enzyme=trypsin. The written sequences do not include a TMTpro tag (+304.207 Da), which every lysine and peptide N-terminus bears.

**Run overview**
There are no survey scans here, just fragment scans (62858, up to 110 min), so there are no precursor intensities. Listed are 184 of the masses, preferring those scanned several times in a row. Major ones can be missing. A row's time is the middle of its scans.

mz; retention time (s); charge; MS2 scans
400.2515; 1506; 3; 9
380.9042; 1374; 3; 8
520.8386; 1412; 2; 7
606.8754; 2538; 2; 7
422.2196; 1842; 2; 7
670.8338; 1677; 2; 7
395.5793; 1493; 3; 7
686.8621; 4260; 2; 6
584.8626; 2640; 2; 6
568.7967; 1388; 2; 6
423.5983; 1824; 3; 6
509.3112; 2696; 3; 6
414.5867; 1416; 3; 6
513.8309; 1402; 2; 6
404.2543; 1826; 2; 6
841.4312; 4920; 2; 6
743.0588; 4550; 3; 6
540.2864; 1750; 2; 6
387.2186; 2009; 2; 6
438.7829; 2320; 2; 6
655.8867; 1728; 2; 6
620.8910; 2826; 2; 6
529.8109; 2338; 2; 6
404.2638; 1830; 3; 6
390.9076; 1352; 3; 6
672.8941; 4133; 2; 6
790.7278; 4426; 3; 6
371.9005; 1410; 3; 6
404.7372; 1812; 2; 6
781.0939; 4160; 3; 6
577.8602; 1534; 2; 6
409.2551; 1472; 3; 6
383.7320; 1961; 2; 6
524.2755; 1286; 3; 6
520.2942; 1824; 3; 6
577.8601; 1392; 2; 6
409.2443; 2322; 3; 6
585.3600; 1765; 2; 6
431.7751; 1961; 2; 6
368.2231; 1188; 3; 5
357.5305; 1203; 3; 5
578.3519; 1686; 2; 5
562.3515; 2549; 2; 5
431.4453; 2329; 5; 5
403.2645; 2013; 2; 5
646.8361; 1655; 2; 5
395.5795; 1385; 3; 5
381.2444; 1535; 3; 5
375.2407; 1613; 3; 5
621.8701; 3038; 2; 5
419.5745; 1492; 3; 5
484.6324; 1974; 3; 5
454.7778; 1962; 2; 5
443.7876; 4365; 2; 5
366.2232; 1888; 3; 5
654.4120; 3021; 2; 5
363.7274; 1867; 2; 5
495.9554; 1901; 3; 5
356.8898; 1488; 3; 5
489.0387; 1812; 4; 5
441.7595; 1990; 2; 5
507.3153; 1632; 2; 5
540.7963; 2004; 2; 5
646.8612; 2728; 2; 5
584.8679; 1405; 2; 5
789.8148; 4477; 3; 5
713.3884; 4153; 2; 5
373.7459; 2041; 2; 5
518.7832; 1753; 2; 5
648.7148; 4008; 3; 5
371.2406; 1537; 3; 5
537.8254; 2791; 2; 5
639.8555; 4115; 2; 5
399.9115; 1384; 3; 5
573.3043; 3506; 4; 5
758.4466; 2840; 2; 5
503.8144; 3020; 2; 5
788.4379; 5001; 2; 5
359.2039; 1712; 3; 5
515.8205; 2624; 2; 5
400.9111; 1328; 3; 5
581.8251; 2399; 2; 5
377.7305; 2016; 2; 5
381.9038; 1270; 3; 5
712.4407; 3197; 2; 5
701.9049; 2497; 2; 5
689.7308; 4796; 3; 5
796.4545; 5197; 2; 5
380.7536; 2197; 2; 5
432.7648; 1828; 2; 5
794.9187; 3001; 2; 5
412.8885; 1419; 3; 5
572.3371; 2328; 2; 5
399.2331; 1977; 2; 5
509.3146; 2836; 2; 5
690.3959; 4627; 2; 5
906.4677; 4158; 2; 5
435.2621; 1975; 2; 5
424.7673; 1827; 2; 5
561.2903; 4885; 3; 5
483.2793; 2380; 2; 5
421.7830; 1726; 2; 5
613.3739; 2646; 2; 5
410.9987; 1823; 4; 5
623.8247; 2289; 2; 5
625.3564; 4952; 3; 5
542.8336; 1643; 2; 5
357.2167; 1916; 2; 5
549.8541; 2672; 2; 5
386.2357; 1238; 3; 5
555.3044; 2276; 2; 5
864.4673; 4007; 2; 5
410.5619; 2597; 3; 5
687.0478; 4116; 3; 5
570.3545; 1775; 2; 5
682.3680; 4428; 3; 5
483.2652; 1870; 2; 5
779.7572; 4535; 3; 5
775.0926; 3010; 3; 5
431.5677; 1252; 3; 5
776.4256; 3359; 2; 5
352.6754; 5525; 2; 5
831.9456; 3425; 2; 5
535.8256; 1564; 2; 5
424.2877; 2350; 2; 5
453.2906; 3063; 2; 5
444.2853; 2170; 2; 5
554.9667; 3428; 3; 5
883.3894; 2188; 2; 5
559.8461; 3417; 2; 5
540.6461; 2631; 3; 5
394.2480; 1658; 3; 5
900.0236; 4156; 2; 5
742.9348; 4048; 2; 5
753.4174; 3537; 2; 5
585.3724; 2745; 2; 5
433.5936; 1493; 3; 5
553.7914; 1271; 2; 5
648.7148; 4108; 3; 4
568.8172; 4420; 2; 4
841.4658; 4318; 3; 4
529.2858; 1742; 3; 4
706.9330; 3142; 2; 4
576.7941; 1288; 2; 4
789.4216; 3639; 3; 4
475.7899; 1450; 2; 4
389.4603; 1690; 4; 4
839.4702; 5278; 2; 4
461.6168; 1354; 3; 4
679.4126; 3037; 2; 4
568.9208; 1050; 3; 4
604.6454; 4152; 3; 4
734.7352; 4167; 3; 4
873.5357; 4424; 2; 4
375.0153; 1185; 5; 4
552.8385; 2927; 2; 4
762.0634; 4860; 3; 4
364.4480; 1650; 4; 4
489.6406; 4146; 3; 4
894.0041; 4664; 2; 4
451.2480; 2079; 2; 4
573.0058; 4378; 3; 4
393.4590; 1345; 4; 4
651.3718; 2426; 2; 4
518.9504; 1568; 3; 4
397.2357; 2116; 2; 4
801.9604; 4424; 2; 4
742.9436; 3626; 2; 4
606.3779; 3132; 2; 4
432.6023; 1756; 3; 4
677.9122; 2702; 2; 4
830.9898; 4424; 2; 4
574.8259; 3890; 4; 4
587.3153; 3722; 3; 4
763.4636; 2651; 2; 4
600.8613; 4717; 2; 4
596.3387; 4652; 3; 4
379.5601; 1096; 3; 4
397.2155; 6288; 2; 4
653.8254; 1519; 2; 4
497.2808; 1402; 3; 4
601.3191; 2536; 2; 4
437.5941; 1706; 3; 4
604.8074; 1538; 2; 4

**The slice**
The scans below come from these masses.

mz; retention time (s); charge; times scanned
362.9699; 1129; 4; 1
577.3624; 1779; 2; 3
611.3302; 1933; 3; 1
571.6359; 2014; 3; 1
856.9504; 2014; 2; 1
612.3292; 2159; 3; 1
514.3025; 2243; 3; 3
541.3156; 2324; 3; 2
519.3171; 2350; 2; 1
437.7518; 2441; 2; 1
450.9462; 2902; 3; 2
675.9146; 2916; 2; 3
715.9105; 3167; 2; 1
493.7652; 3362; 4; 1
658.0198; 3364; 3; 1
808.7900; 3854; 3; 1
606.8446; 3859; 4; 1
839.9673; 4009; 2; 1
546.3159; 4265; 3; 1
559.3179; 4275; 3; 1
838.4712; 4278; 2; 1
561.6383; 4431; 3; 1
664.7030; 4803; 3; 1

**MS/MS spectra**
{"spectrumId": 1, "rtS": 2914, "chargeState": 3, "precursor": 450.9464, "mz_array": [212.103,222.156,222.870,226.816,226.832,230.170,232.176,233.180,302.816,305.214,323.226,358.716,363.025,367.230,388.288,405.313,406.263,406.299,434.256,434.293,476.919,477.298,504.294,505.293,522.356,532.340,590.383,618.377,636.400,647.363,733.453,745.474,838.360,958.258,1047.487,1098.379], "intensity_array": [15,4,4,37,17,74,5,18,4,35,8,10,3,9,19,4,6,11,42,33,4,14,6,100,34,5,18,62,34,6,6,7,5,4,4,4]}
Assigned peaks: 522.356 (y2) | 636.400 (y3) | 733.453 (y4) | 367.230 (y4 2+) | 434.256 (b1) | 505.293 (b2) | 618.377 (b3) | 434.293 (y1-NH3) | 358.716 (y4-NH3 2+) | 406.263 (a1) | 477.298 (a2) | 590.383 (a3) | 212.103 (int(PN)) | 305.214 (cleaved tag)
Rank 1: EALPNAK
Reliability: 95%

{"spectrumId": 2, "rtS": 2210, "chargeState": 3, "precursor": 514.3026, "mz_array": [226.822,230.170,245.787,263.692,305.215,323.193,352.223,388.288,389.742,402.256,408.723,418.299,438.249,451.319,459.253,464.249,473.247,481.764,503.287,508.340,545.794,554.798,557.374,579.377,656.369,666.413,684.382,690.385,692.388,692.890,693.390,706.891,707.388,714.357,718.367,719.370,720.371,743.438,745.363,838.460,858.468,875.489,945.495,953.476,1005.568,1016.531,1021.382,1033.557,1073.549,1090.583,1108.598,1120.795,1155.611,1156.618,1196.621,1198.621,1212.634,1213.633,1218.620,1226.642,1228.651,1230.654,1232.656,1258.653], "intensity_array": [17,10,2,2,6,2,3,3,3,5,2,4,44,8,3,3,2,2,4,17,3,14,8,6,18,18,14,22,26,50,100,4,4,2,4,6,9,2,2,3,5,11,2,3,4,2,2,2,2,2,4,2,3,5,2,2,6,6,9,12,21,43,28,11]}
Assigned peaks: 451.319 (y1) | 508.340 (y2) | 579.377 (y3) | 666.413 (y4) | 838.460 (y6) | 418.299 (b1) | 352.223 (b3 2+) | 875.489 (b5) | 438.249 (b5 2+) | 481.764 (b6 2+) | 1033.557 (b7) | 1090.583 (b8) | 545.794 (b8 2+) | 557.374 (b2-NH3) | 743.438 (b4-NH3) | 858.468 (b5-NH3) | 945.495 (b6-NH3) | 473.247 (b6-NH3 2+) | 1016.531 (b7-NH3) | 1073.549 (b8-NH3) | 1005.568 (a7) | 305.215 (cleaved tag)
Rank 1: LREGN[Deamidated]SAGK
Reliability: 98%

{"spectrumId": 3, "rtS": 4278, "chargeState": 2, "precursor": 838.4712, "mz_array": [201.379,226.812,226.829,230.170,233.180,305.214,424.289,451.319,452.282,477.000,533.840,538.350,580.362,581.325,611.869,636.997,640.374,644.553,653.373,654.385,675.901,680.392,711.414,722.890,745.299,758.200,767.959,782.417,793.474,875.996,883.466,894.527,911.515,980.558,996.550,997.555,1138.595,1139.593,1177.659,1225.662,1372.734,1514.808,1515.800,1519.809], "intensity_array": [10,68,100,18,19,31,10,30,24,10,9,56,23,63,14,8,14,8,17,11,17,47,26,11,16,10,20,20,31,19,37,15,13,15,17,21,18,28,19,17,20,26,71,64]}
Assigned peaks: 451.319 (y1) | 538.350 (y2) | 653.373 (y3) | 782.417 (y4) | 883.466 (y5) | 996.550 (y6) | 452.282 (b1) | 581.325 (b2) | 680.392 (b3) | 793.474 (b4) | 894.527 (b5) | 1138.595 (b7) | 424.289 (a1) | 305.214 (cleaved tag) | 997.555 (y6 isotope)
Rank 1: FEVLTEDSK
Reliability: 99%

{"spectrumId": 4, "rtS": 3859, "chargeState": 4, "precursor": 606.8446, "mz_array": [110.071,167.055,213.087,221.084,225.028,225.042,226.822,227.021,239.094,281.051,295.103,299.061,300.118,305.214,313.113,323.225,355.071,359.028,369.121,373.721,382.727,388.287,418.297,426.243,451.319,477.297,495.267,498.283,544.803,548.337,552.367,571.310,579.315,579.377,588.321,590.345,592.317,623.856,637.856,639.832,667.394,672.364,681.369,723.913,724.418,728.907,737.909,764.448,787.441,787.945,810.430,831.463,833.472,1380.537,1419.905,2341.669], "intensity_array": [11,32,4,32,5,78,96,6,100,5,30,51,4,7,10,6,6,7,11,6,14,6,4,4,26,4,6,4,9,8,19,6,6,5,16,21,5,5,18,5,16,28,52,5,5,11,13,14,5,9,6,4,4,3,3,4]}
Assigned peaks: 451.319 (y1) | 552.367 (y2) | 667.394 (y3) | 764.448 (y4) | 382.727 (y4 2+) | 426.243 (y5 2+) | 495.267 (b6 2+) | 544.803 (b7 2+) | 588.321 (b8 2+) | 637.856 (b9 2+) | 681.369 (b10 2+) | 737.909 (b11 2+) | 787.441 (b12 2+) | 373.721 (y4-H2O 2+) | 833.472 (y5-H2O) | 579.315 (b8-H2O 2+) | 672.364 (b10-H2O 2+) | 728.907 (b11-H2O 2+) | 300.118 (int(SPD)) | 305.214 (cleaved tag)
Rank 1: NLRGDEVSVSLVSPDTK
Reliability: 98%

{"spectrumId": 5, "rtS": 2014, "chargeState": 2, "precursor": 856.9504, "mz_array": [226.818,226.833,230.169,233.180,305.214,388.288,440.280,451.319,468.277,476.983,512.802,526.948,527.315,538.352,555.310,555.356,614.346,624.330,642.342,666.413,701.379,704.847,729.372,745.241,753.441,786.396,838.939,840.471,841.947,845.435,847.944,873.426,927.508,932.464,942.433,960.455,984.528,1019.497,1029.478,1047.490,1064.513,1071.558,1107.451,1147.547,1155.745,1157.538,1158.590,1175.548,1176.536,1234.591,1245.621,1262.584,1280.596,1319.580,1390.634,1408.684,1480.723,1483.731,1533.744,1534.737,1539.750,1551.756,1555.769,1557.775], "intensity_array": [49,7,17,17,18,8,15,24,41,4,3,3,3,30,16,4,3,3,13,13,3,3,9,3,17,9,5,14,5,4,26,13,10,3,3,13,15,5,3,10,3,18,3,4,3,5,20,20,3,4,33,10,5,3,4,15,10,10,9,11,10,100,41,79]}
Assigned peaks: 451.319 (y1) | 538.352 (y2) | 666.413 (y3) | 753.441 (y4) | 840.471 (y5) | 927.508 (y6) | 984.528 (y7) | 1071.558 (y8) | 1158.590 (y9) | 1245.621 (y10) | 468.277 (b1) | 555.310 (b2) | 642.342 (b3) | 729.372 (b4) | 786.396 (b5) | 873.426 (b6) | 960.455 (b7) | 1047.490 (b8) | 1175.548 (b9) | 1262.584 (b10) | 624.330 (b3-H2O) | 1029.478 (b8-H2O) | 1157.538 (b9-H2O) | 440.280 (a1) | 527.315 (a2) | 614.346 (a3) | 701.379 (a4) | 845.435 (a6) | 932.464 (a7) | 1019.497 (a8) | 1147.547 (a9) | 1234.591 (a10) | 847.944 (prec-H2O 2+) | 305.214 (cleaved tag)
Rank 1: YSSSGSSSQSK
Reliability: 99%

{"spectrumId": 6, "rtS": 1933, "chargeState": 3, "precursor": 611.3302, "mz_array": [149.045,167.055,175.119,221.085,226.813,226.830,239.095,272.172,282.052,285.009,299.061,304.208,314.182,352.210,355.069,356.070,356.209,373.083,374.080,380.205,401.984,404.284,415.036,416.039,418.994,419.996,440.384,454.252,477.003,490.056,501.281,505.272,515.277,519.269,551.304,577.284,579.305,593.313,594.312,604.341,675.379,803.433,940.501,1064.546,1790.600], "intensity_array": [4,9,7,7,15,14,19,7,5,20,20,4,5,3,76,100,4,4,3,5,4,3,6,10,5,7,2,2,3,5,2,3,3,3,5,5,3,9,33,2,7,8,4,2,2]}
Assigned peaks: 175.119 (y1) | 505.272 (y5) | 604.341 (y6) | 675.379 (y7) | 803.433 (y8) | 940.501 (y9) | 404.284 (b1) | 515.277 (b6 2+) | 579.305 (b7 2+) | 356.209 (b4-H2O 2+)
Rank 1: VHTSYHQAVTATGR
Reliability: 90%

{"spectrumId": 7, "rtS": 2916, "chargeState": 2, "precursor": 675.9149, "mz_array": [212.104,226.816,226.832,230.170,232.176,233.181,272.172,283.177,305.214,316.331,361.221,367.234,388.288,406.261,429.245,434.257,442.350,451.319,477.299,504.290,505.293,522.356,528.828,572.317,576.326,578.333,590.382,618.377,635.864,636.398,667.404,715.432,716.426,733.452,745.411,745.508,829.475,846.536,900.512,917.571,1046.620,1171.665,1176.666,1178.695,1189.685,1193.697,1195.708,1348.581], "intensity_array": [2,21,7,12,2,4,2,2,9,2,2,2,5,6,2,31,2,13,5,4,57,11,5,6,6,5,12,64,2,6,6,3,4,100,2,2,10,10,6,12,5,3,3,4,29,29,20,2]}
The same neutral mass as scan 1, in a different charge state and at about the same time. The peaks in common include that scan's b1, b2, b3, y2, y3, y4 and y4 2+.
Assigned peaks: 451.319 (y1) | 522.356 (y2) | 636.398 (y3) | 733.452 (y4) | 367.234 (y4 2+) | 846.536 (y5) | 917.571 (y6) | 434.257 (b1) | 505.293 (b2) | 618.377 (b3) | 715.432 (b4) | 829.475 (b5) | 900.512 (b6) | 716.426 (y4-NH3) | 406.261 (a1) | 477.299 (a2) | 590.382 (a3) | 667.404 (prec-NH3 2+) | 212.104 (int(PN)) | 305.214 (cleaved tag)
Rank 1: EALPNAK
Reliability: 99%

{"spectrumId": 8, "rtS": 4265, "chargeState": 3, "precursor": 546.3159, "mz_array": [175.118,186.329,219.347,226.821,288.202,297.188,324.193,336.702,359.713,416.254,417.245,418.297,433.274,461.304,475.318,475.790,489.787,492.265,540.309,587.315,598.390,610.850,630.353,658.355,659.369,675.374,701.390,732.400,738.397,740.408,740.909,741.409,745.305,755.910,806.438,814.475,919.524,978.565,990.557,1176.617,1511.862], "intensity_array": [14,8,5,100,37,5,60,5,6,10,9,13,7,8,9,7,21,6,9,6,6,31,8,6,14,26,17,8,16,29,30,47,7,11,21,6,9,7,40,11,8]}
Assigned peaks: 175.118 (y1) | 288.202 (y2) | 417.245 (y3) | 659.369 (y5) | 806.438 (y6) | 919.524 (y7) | 990.557 (y8) | 1176.617 (y10) | 324.193 (b3 2+) | 359.713 (b4 2+) | 416.254 (b5 2+) | 978.565 (b6) | 489.787 (b6 2+) | 610.850 (b8 2+) | 675.374 (b9 2+) | 630.353 (b3-NH3) | 701.390 (b4-NH3) | 814.475 (b5-NH3) | 540.309 (prec-H2O 3+)
Rank 1: RADAIFIEELR
Reliability: 99%

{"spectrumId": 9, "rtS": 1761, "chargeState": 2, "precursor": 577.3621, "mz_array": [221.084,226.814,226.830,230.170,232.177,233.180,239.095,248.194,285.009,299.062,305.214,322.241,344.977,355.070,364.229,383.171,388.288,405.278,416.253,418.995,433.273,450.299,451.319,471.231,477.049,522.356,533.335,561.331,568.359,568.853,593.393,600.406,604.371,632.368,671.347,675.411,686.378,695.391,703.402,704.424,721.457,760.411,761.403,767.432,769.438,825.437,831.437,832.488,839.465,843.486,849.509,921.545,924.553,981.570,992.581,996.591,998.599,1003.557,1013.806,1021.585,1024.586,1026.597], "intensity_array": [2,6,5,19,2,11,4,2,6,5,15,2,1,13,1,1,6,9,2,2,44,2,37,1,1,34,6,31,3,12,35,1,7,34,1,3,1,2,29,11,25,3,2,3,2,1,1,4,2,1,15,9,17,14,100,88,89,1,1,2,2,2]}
Assigned peaks: 451.319 (y1) | 522.356 (y2) | 593.393 (y3) | 721.457 (y5) | 433.273 (b2) | 561.331 (b4) | 632.368 (b5) | 703.402 (b6) | 704.424 (y5-NH3) | 405.278 (a2) | 533.335 (a4) | 604.371 (a5) | 675.411 (a6) | 568.359 (prec-H2O 2+) | 568.853 (prec-NH3 2+) | 305.214 (cleaved tag)
Rank 1: GAAGAAK
Reliability: 80%
Close rivals: something else (confidence 20%)

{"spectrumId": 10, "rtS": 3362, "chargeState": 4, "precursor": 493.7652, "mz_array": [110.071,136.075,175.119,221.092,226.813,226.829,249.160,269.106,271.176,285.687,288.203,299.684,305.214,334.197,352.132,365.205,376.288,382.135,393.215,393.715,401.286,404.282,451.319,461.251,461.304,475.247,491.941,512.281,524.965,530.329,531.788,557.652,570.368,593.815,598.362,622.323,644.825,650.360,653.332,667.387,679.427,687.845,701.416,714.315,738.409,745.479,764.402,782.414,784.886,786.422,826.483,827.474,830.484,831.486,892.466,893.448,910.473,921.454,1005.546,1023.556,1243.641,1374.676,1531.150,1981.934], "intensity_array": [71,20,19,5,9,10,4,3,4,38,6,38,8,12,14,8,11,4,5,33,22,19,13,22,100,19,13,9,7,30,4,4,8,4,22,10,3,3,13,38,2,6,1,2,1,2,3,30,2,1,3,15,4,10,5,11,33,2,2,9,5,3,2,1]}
Assigned peaks: 175.119 (y1) | 288.203 (y2) | 401.286 (y3) | 530.329 (y4) | 667.387 (y5) | 334.197 (y5 2+) | 782.414 (y6) | 910.473 (y7) | 1023.556 (y8) | 512.281 (y8 2+) | 593.815 (y9 2+) | 1243.641 (y10) | 622.323 (y10 2+) | 1374.676 (y11) | 687.845 (y11 2+) | 784.886 (y13 2+) | 404.282 (b1) | 461.304 (b2) | 598.362 (b3) | 299.684 (b3 2+) | 365.205 (b4 2+) | 786.422 (b5) | 393.715 (b5 2+) | 475.247 (b6 2+) | 531.788 (b7 2+) | 653.332 (b9 2+) | 271.176 (y2-NH3) | 650.360 (y5-NH3) | 764.402 (y6-H2O) | 892.466 (y7-H2O) | 893.448 (y7-NH3) | 1005.546 (y8-H2O) | 376.288 (a1) | 570.368 (a3) | 221.092 (int(GY)) | 269.106 (int(HM)) | 352.132 (int(MGY)) | 382.135 (int(DHE)) | 110.071 (H immonium) | 136.075 (Y immonium) | 305.214 (cleaved tag)
Rank 1: VGHMGYIQDHELIR
Reliability: 99%

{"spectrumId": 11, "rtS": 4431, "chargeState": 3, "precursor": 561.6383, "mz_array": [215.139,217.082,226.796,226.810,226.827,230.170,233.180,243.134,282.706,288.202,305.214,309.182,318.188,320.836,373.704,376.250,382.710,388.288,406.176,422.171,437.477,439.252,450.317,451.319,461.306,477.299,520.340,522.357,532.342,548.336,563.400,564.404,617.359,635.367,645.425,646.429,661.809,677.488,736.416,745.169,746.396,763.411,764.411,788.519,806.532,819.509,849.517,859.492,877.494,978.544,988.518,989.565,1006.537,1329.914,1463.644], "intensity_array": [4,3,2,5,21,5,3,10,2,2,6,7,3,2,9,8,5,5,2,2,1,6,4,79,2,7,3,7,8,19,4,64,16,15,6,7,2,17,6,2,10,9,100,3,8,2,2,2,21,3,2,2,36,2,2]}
Assigned peaks: no ion series assigned
Rank 1: unknown
A peptide near this m/z would explain some peaks: ATASELEILK, 3+, precursor 561.68. Ions: 451.319 (y1) | 477.299 (b2) | 548.336 (b3) | 564.404 (y2) | 635.367 (b4) | 677.488 (y3) | 764.411 (b5) | 806.532 (y4) | 877.494 (b6) | 1006.537 (b7)

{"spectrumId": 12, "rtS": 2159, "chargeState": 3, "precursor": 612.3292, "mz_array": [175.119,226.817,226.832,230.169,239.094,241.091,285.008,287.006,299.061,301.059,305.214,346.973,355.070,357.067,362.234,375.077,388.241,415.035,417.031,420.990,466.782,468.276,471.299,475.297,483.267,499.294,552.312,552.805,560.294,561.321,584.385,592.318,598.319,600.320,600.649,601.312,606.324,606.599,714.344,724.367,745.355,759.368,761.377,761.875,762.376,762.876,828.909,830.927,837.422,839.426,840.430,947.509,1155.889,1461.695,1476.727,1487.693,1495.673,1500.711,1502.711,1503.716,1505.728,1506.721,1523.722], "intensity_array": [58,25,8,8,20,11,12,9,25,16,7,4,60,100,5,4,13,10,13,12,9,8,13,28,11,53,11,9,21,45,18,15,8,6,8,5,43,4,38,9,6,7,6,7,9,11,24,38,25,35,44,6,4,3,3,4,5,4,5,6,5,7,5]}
Assigned peaks: 175.119 (y1) | 388.241 (y3) | 475.297 (y5 2+) | 561.321 (y7 2+) | 468.276 (b1) | 714.344 (b3) | 724.367 (b7 2+) | 830.927 (b9 2+) | 466.782 (y5-NH3 2+) | 552.312 (y7-H2O 2+) | 552.805 (y7-NH3 2+) | 606.324 (prec-H2O 3+) | 305.214 (cleaved tag)
Rank 1: YMDGDKEGRR
Reliability: 90%

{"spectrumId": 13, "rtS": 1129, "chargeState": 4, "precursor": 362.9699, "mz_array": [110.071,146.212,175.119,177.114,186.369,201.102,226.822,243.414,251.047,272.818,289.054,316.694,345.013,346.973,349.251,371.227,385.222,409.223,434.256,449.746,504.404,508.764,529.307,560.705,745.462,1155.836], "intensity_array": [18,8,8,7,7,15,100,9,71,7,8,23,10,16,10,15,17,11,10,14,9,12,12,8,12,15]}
Assigned peaks: no ion series assigned
Rank 1: no peptide assigned

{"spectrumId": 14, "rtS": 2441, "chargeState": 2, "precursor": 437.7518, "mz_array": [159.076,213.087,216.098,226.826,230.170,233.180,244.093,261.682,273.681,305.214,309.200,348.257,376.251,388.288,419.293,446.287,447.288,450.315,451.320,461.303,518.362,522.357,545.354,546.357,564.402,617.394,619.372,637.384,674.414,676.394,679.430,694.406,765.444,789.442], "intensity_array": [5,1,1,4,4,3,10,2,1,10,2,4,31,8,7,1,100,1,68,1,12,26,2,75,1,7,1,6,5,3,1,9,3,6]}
Assigned peaks: no ion series assigned
Rank 1: not identified
A peptide near this m/z would explain some peaks: AAVAGDAK, 3+, precursor 437.60. Ions: 447.288 (b2) | 451.320 (y1) | 522.357 (y2) | 546.357 (b3) | 617.394 (b4) | 637.384 (y3) | 674.414 (b5) | 694.406 (y4) | 765.444 (y5) | 789.442 (b6)

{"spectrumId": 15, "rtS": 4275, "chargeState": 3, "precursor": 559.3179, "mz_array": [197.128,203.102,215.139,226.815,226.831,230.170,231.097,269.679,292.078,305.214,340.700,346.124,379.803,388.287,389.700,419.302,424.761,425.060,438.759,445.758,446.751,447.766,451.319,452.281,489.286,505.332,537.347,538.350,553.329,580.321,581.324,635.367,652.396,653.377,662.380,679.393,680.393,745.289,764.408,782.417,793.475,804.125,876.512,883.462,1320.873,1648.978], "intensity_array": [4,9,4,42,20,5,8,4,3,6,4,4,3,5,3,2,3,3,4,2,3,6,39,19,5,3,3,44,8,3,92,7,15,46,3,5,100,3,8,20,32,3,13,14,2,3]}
Same neutral mass as scan 3, in a different charge state and at about the same time. Shared peaks include that scan's b2, b3, b4, y1, y2, y3, y4 and y5.
Assigned peaks: 451.319 (y1) | 538.350 (y2) | 269.679 (y2 2+) | 653.377 (y3) | 782.417 (y4) | 883.462 (y5) | 452.281 (b1) | 581.324 (b2) | 680.393 (b3) | 793.475 (b4) | 635.367 (y3-H2O) | 764.408 (y4-H2O) | 662.380 (b3-H2O) | 876.512 (b5-H2O) | 553.329 (a2) | 652.396 (a3) | 197.128 (int(LT-H2O)) | 203.102 (int(TE-CO)) | 215.139 (int(LT)) | 231.097 (int(TE)) | 346.124 (int(TED)) | 305.214 (cleaved tag)
Rank 1: FEVLTEDSK
Reliability: 99%

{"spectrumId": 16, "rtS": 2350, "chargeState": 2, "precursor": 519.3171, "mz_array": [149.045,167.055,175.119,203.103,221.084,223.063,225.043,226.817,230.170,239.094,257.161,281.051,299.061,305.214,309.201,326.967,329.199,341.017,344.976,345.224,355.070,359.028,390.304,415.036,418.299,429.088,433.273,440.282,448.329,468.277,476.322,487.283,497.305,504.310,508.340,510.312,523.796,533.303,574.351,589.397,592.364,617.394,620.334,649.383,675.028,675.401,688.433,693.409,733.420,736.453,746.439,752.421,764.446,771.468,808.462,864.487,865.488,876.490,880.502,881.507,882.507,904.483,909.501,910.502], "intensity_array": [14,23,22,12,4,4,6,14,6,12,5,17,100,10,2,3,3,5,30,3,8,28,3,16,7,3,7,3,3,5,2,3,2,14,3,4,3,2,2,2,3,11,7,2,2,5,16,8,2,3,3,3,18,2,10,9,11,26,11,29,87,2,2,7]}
Assigned peaks: 175.119 (y1) | 345.224 (y3) | 533.303 (y5) | 620.334 (y6) | 418.299 (b1) | 592.364 (b3) | 693.409 (b4) | 764.446 (b5) | 257.161 (y2-NH3) | 574.351 (b3-H2O) | 675.401 (b4-H2O) | 746.439 (b5-H2O) | 390.304 (a1) | 736.453 (a5) | 510.312 (prec-H2O 2+) | 305.214 (cleaved tag)
Rank 1: ISSTAVR
Reliability: 90%

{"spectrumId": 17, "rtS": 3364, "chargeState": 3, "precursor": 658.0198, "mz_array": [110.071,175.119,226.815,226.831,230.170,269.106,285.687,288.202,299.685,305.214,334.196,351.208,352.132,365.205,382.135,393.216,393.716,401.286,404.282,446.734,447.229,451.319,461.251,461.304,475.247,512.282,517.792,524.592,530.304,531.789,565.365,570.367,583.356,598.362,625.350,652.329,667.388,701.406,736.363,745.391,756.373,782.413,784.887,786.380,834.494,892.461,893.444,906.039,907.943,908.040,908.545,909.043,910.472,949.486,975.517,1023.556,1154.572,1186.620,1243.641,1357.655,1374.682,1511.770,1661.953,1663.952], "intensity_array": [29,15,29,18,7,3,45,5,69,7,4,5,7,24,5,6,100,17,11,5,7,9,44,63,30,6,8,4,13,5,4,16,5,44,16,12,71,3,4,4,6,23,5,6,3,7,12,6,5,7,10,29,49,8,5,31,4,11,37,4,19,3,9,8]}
The same neutral mass as scan 10, at another charge and at about the same time. Recurring here: that scan's y5 2+, y6, y7, y8, y8 2+, y10, y11 and y13 2+.
Assigned peaks: 175.119 (y1) | 288.202 (y2) | 401.286 (y3) | 667.388 (y5) | 334.196 (y5 2+) | 782.413 (y6) | 910.472 (y7) | 1023.556 (y8) | 512.282 (y8 2+) | 1186.620 (y9) | 1243.641 (y10) | 1374.682 (y11) | 756.373 (y12 2+) | 784.887 (y13 2+) | 404.282 (b1) | 461.304 (b2) | 598.362 (b3) | 299.685 (b3 2+) | 365.205 (b4 2+) | 393.716 (b5 2+) | 949.486 (b6) | 475.247 (b6 2+) | 531.789 (b7 2+) | 786.380 (b11 2+) | 892.461 (y7-H2O) | 893.444 (y7-NH3) | 446.734 (y7-H2O 2+) | 447.229 (y7-NH3 2+) | 1357.655 (y11-NH3) | 570.367 (a3) | 269.106 (int(HM)) | 352.132 (int(MGY)) | 382.135 (int(DHE)) | 110.071 (H immonium) | 305.214 (cleaved tag)
Rank 1: VGHMGYIQDHELIR
Reliability: 99%

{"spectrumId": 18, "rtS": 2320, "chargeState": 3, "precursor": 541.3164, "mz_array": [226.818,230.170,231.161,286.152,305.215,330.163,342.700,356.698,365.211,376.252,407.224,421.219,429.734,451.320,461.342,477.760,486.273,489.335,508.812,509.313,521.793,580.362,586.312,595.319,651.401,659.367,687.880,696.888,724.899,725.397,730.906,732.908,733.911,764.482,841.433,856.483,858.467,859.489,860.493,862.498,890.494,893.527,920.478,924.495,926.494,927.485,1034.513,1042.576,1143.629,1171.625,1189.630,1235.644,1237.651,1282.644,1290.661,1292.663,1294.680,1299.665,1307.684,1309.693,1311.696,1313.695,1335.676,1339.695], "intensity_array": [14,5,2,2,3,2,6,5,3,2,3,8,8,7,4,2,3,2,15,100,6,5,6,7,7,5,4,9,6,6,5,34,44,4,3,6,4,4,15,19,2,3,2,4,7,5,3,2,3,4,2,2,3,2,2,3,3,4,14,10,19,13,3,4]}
Assigned peaks: 451.320 (y1) | 580.362 (y2) | 651.401 (y3) | 764.482 (y4) | 893.527 (y5) | 231.161 (b1 2+) | 365.211 (b3 2+) | 858.467 (b4) | 429.734 (b4 2+) | 486.273 (b5 2+) | 1042.576 (b6) | 521.793 (b6 2+) | 1171.625 (b7) | 586.312 (b7 2+) | 1143.629 (y7-H2O) | 356.698 (b3-NH3 2+) | 841.433 (b4-NH3) | 421.219 (b4-NH3 2+) | 477.760 (b5-NH3 2+) | 305.215 (cleaved tag)
Rank 1: RMHELAEK
Reliability: 99%

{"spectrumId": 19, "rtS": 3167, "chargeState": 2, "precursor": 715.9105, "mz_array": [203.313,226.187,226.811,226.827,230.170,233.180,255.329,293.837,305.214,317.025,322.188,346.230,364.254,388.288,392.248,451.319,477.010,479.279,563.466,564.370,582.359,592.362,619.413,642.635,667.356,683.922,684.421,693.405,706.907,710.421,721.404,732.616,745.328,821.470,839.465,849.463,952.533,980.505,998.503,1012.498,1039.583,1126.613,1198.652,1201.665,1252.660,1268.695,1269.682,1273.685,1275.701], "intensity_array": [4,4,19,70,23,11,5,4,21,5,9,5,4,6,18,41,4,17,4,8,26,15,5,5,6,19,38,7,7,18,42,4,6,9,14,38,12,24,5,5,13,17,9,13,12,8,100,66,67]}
Assigned peaks: 451.319 (y1) | 582.359 (y2) | 710.421 (y3) | 839.465 (y4) | 1039.583 (y6) | 392.248 (b1) | 479.279 (b2) | 592.362 (b3) | 721.404 (b4) | 849.463 (b5) | 980.505 (b6) | 364.254 (a1) | 564.370 (a3) | 693.405 (a4) | 821.470 (a5) | 706.907 (prec-H2O 2+) | 305.214 (cleaved tag)
Rank 1: SSLEQMK
Reliability: 99%

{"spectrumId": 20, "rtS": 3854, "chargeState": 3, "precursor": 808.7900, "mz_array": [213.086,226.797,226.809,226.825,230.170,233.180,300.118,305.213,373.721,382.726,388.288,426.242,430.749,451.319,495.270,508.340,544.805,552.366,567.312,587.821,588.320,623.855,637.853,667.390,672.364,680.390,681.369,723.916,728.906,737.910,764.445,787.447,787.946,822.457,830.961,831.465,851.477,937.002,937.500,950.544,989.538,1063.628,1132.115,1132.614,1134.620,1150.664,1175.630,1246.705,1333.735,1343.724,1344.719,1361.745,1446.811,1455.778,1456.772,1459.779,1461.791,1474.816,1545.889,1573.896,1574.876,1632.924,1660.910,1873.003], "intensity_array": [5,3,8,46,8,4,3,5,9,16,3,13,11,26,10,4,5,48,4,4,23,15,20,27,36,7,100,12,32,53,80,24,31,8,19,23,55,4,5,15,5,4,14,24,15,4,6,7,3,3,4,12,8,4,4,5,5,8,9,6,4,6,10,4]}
The same neutral mass as scan 4, in a different charge state and at about the same time. Shared peaks include scan 4's b11 2+, b12 2+, y1, y2, y3, y4, y4 2+ and y5 2+.
Assigned peaks: 451.319 (y1) | 552.366 (y2) | 667.390 (y3) | 764.445 (y4) | 382.726 (y4 2+) | 851.477 (y5) | 426.242 (y5 2+) | 950.544 (y6) | 1063.628 (y7) | 1150.664 (y8) | 430.749 (b5 2+) | 989.538 (b6) | 495.270 (b6 2+) | 544.805 (b7 2+) | 1175.630 (b8) | 588.320 (b8 2+) | 637.853 (b9 2+) | 681.369 (b10 2+) | 1474.816 (b11) | 737.910 (b11 2+) | 1573.896 (b12) | 787.447 (b12 2+) | 1660.910 (b13) | 830.961 (b13 2+) | 1873.003 (b15) | 937.002 (b15 2+) | 373.721 (y4-H2O 2+) | 1343.724 (b10-H2O) | 672.364 (b10-H2O 2+) | 728.906 (b11-H2O 2+) | 1446.811 (a11) | 1545.889 (a12) | 1632.924 (a13) | 213.086 (int(PD)) | 300.118 (int(SPD)) | 305.213 (cleaved tag) | 787.946 (b12 2+ isotope) | 831.465 (b13 2+ isotope) | 937.500 (b15 2+ isotope) | 1344.719 (b10-H2O isotope)
Rank 1: NLRGDEVSVSLVSPDTK
Reliability: 99%

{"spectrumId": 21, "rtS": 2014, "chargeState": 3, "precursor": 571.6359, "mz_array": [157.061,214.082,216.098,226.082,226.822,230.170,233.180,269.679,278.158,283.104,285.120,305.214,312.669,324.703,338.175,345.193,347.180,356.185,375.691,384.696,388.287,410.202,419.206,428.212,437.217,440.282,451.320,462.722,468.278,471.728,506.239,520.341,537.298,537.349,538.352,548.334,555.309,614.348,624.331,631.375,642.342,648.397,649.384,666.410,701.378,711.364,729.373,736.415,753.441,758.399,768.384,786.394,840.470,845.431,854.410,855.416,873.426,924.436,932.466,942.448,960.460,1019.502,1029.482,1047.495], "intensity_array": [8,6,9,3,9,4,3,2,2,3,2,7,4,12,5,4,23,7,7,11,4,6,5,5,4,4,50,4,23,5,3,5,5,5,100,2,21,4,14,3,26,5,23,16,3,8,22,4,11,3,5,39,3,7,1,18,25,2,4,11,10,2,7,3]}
Same neutral mass as scan 5, in a different charge state and at about the same time. The peaks in common include that scan's b6, b7, b8, y1, y2, y3, y4 and y5.
Assigned peaks: 451.320 (y1) | 538.352 (y2) | 269.679 (y2 2+) | 666.410 (y3) | 753.441 (y4) | 840.470 (y5) | 468.278 (b1) | 555.309 (b2) | 642.342 (b3) | 729.373 (b4) | 786.394 (b5) | 873.426 (b6) | 960.460 (b7) | 1047.495 (b8) | 520.341 (y2-H2O) | 648.397 (y3-H2O) | 649.384 (y3-NH3) | 324.703 (y3-H2O 2+) | 736.415 (y4-NH3) | 537.298 (b2-H2O) | 624.331 (b3-H2O) | 711.364 (b4-H2O) | 768.384 (b5-H2O) | 855.416 (b6-H2O) | 942.448 (b7-H2O) | 1029.482 (b8-H2O) | 440.282 (a1) | 614.348 (a3) | 701.378 (a4) | 758.399 (a5) | 845.431 (a6) | 932.466 (a7) | 1019.502 (a8) | 216.098 (int(SQ)) | 305.214 (cleaved tag)
Rank 1: YSSSGSSSQSK
Reliability: 99%

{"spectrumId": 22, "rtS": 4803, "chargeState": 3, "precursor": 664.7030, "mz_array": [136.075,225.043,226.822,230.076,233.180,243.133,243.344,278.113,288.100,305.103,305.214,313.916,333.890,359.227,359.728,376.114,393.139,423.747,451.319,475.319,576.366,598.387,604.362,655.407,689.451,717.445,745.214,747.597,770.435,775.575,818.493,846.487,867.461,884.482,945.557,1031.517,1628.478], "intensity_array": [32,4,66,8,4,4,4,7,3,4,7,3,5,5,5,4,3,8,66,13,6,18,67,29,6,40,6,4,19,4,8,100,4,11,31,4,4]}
Assigned peaks: 451.319 (y1) | 598.387 (y2) | 655.407 (y3) | 770.435 (y4) | 884.482 (y5) | 475.319 (b2) | 604.362 (b3) | 717.445 (b4) | 846.487 (b5) | 945.557 (b6) | 576.366 (a3) | 689.451 (a4) | 818.493 (a5) | 230.076 (int(ND)) | 243.133 (int(LE)) | 278.113 (int(YN)) | 393.139 (int(YND)) | 136.075 (Y immonium) | 305.214 (cleaved tag)
Rank 1: GLELEVYNDGFK
Reliability: 99%

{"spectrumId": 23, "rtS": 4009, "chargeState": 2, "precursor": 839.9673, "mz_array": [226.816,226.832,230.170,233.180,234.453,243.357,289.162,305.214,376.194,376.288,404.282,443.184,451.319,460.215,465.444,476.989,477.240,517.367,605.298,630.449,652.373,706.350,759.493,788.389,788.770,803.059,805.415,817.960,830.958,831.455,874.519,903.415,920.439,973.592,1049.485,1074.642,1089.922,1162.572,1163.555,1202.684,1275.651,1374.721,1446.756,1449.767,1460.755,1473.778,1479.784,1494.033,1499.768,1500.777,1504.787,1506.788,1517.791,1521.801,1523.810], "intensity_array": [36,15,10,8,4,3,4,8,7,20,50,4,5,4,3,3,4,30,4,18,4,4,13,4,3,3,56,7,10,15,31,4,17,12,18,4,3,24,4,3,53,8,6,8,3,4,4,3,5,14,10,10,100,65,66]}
Assigned peaks: 289.162 (y2) | 376.194 (y3) | 477.240 (y4) | 605.298 (y5) | 706.350 (y6) | 805.415 (y7) | 920.439 (y8) | 1049.485 (y9) | 1162.572 (y10) | 1275.651 (y11) | 404.282 (b1) | 517.367 (b2) | 630.449 (b3) | 759.493 (b4) | 874.519 (b5) | 973.592 (b6) | 1074.642 (b7) | 1202.684 (b8) | 460.215 (y4-NH3) | 788.389 (y7-NH3) | 903.415 (y8-NH3) | 376.288 (a1) | 830.958 (prec-H2O 2+) | 831.455 (prec-NH3 2+) | 305.214 (cleaved tag)
Rank 1: VLIEDVTQTSNR
Reliability: 99%

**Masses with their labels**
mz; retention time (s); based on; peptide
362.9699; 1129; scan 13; no label
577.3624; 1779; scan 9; GAAGAAK (uncertain)
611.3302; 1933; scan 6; VHTSYHQAVTATGR
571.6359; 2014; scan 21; YSSSGSSSQSK
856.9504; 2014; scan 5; YSSSGSSSQSK
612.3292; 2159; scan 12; YMDGDKEGRR
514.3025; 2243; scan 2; LREGN[Deamidated]SAGK
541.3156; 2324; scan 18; RMHELAEK
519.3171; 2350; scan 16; ISSTAVR
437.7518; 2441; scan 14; no label
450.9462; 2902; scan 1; EALPNAK
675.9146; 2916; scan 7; EALPNAK
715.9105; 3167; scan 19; SSLEQMK
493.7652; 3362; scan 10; VGHMGYIQDHELIR
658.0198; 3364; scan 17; VGHMGYIQDHELIR
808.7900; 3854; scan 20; NLRGDEVSVSLVSPDTK
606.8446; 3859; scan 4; NLRGDEVSVSLVSPDTK
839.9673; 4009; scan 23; VLIEDVTQTSNR
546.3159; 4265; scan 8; RADAIFIEELR
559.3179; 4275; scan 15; FEVLTEDSK
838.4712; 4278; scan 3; FEVLTEDSK
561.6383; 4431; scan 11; no label
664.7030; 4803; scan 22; GLELEVYNDGFK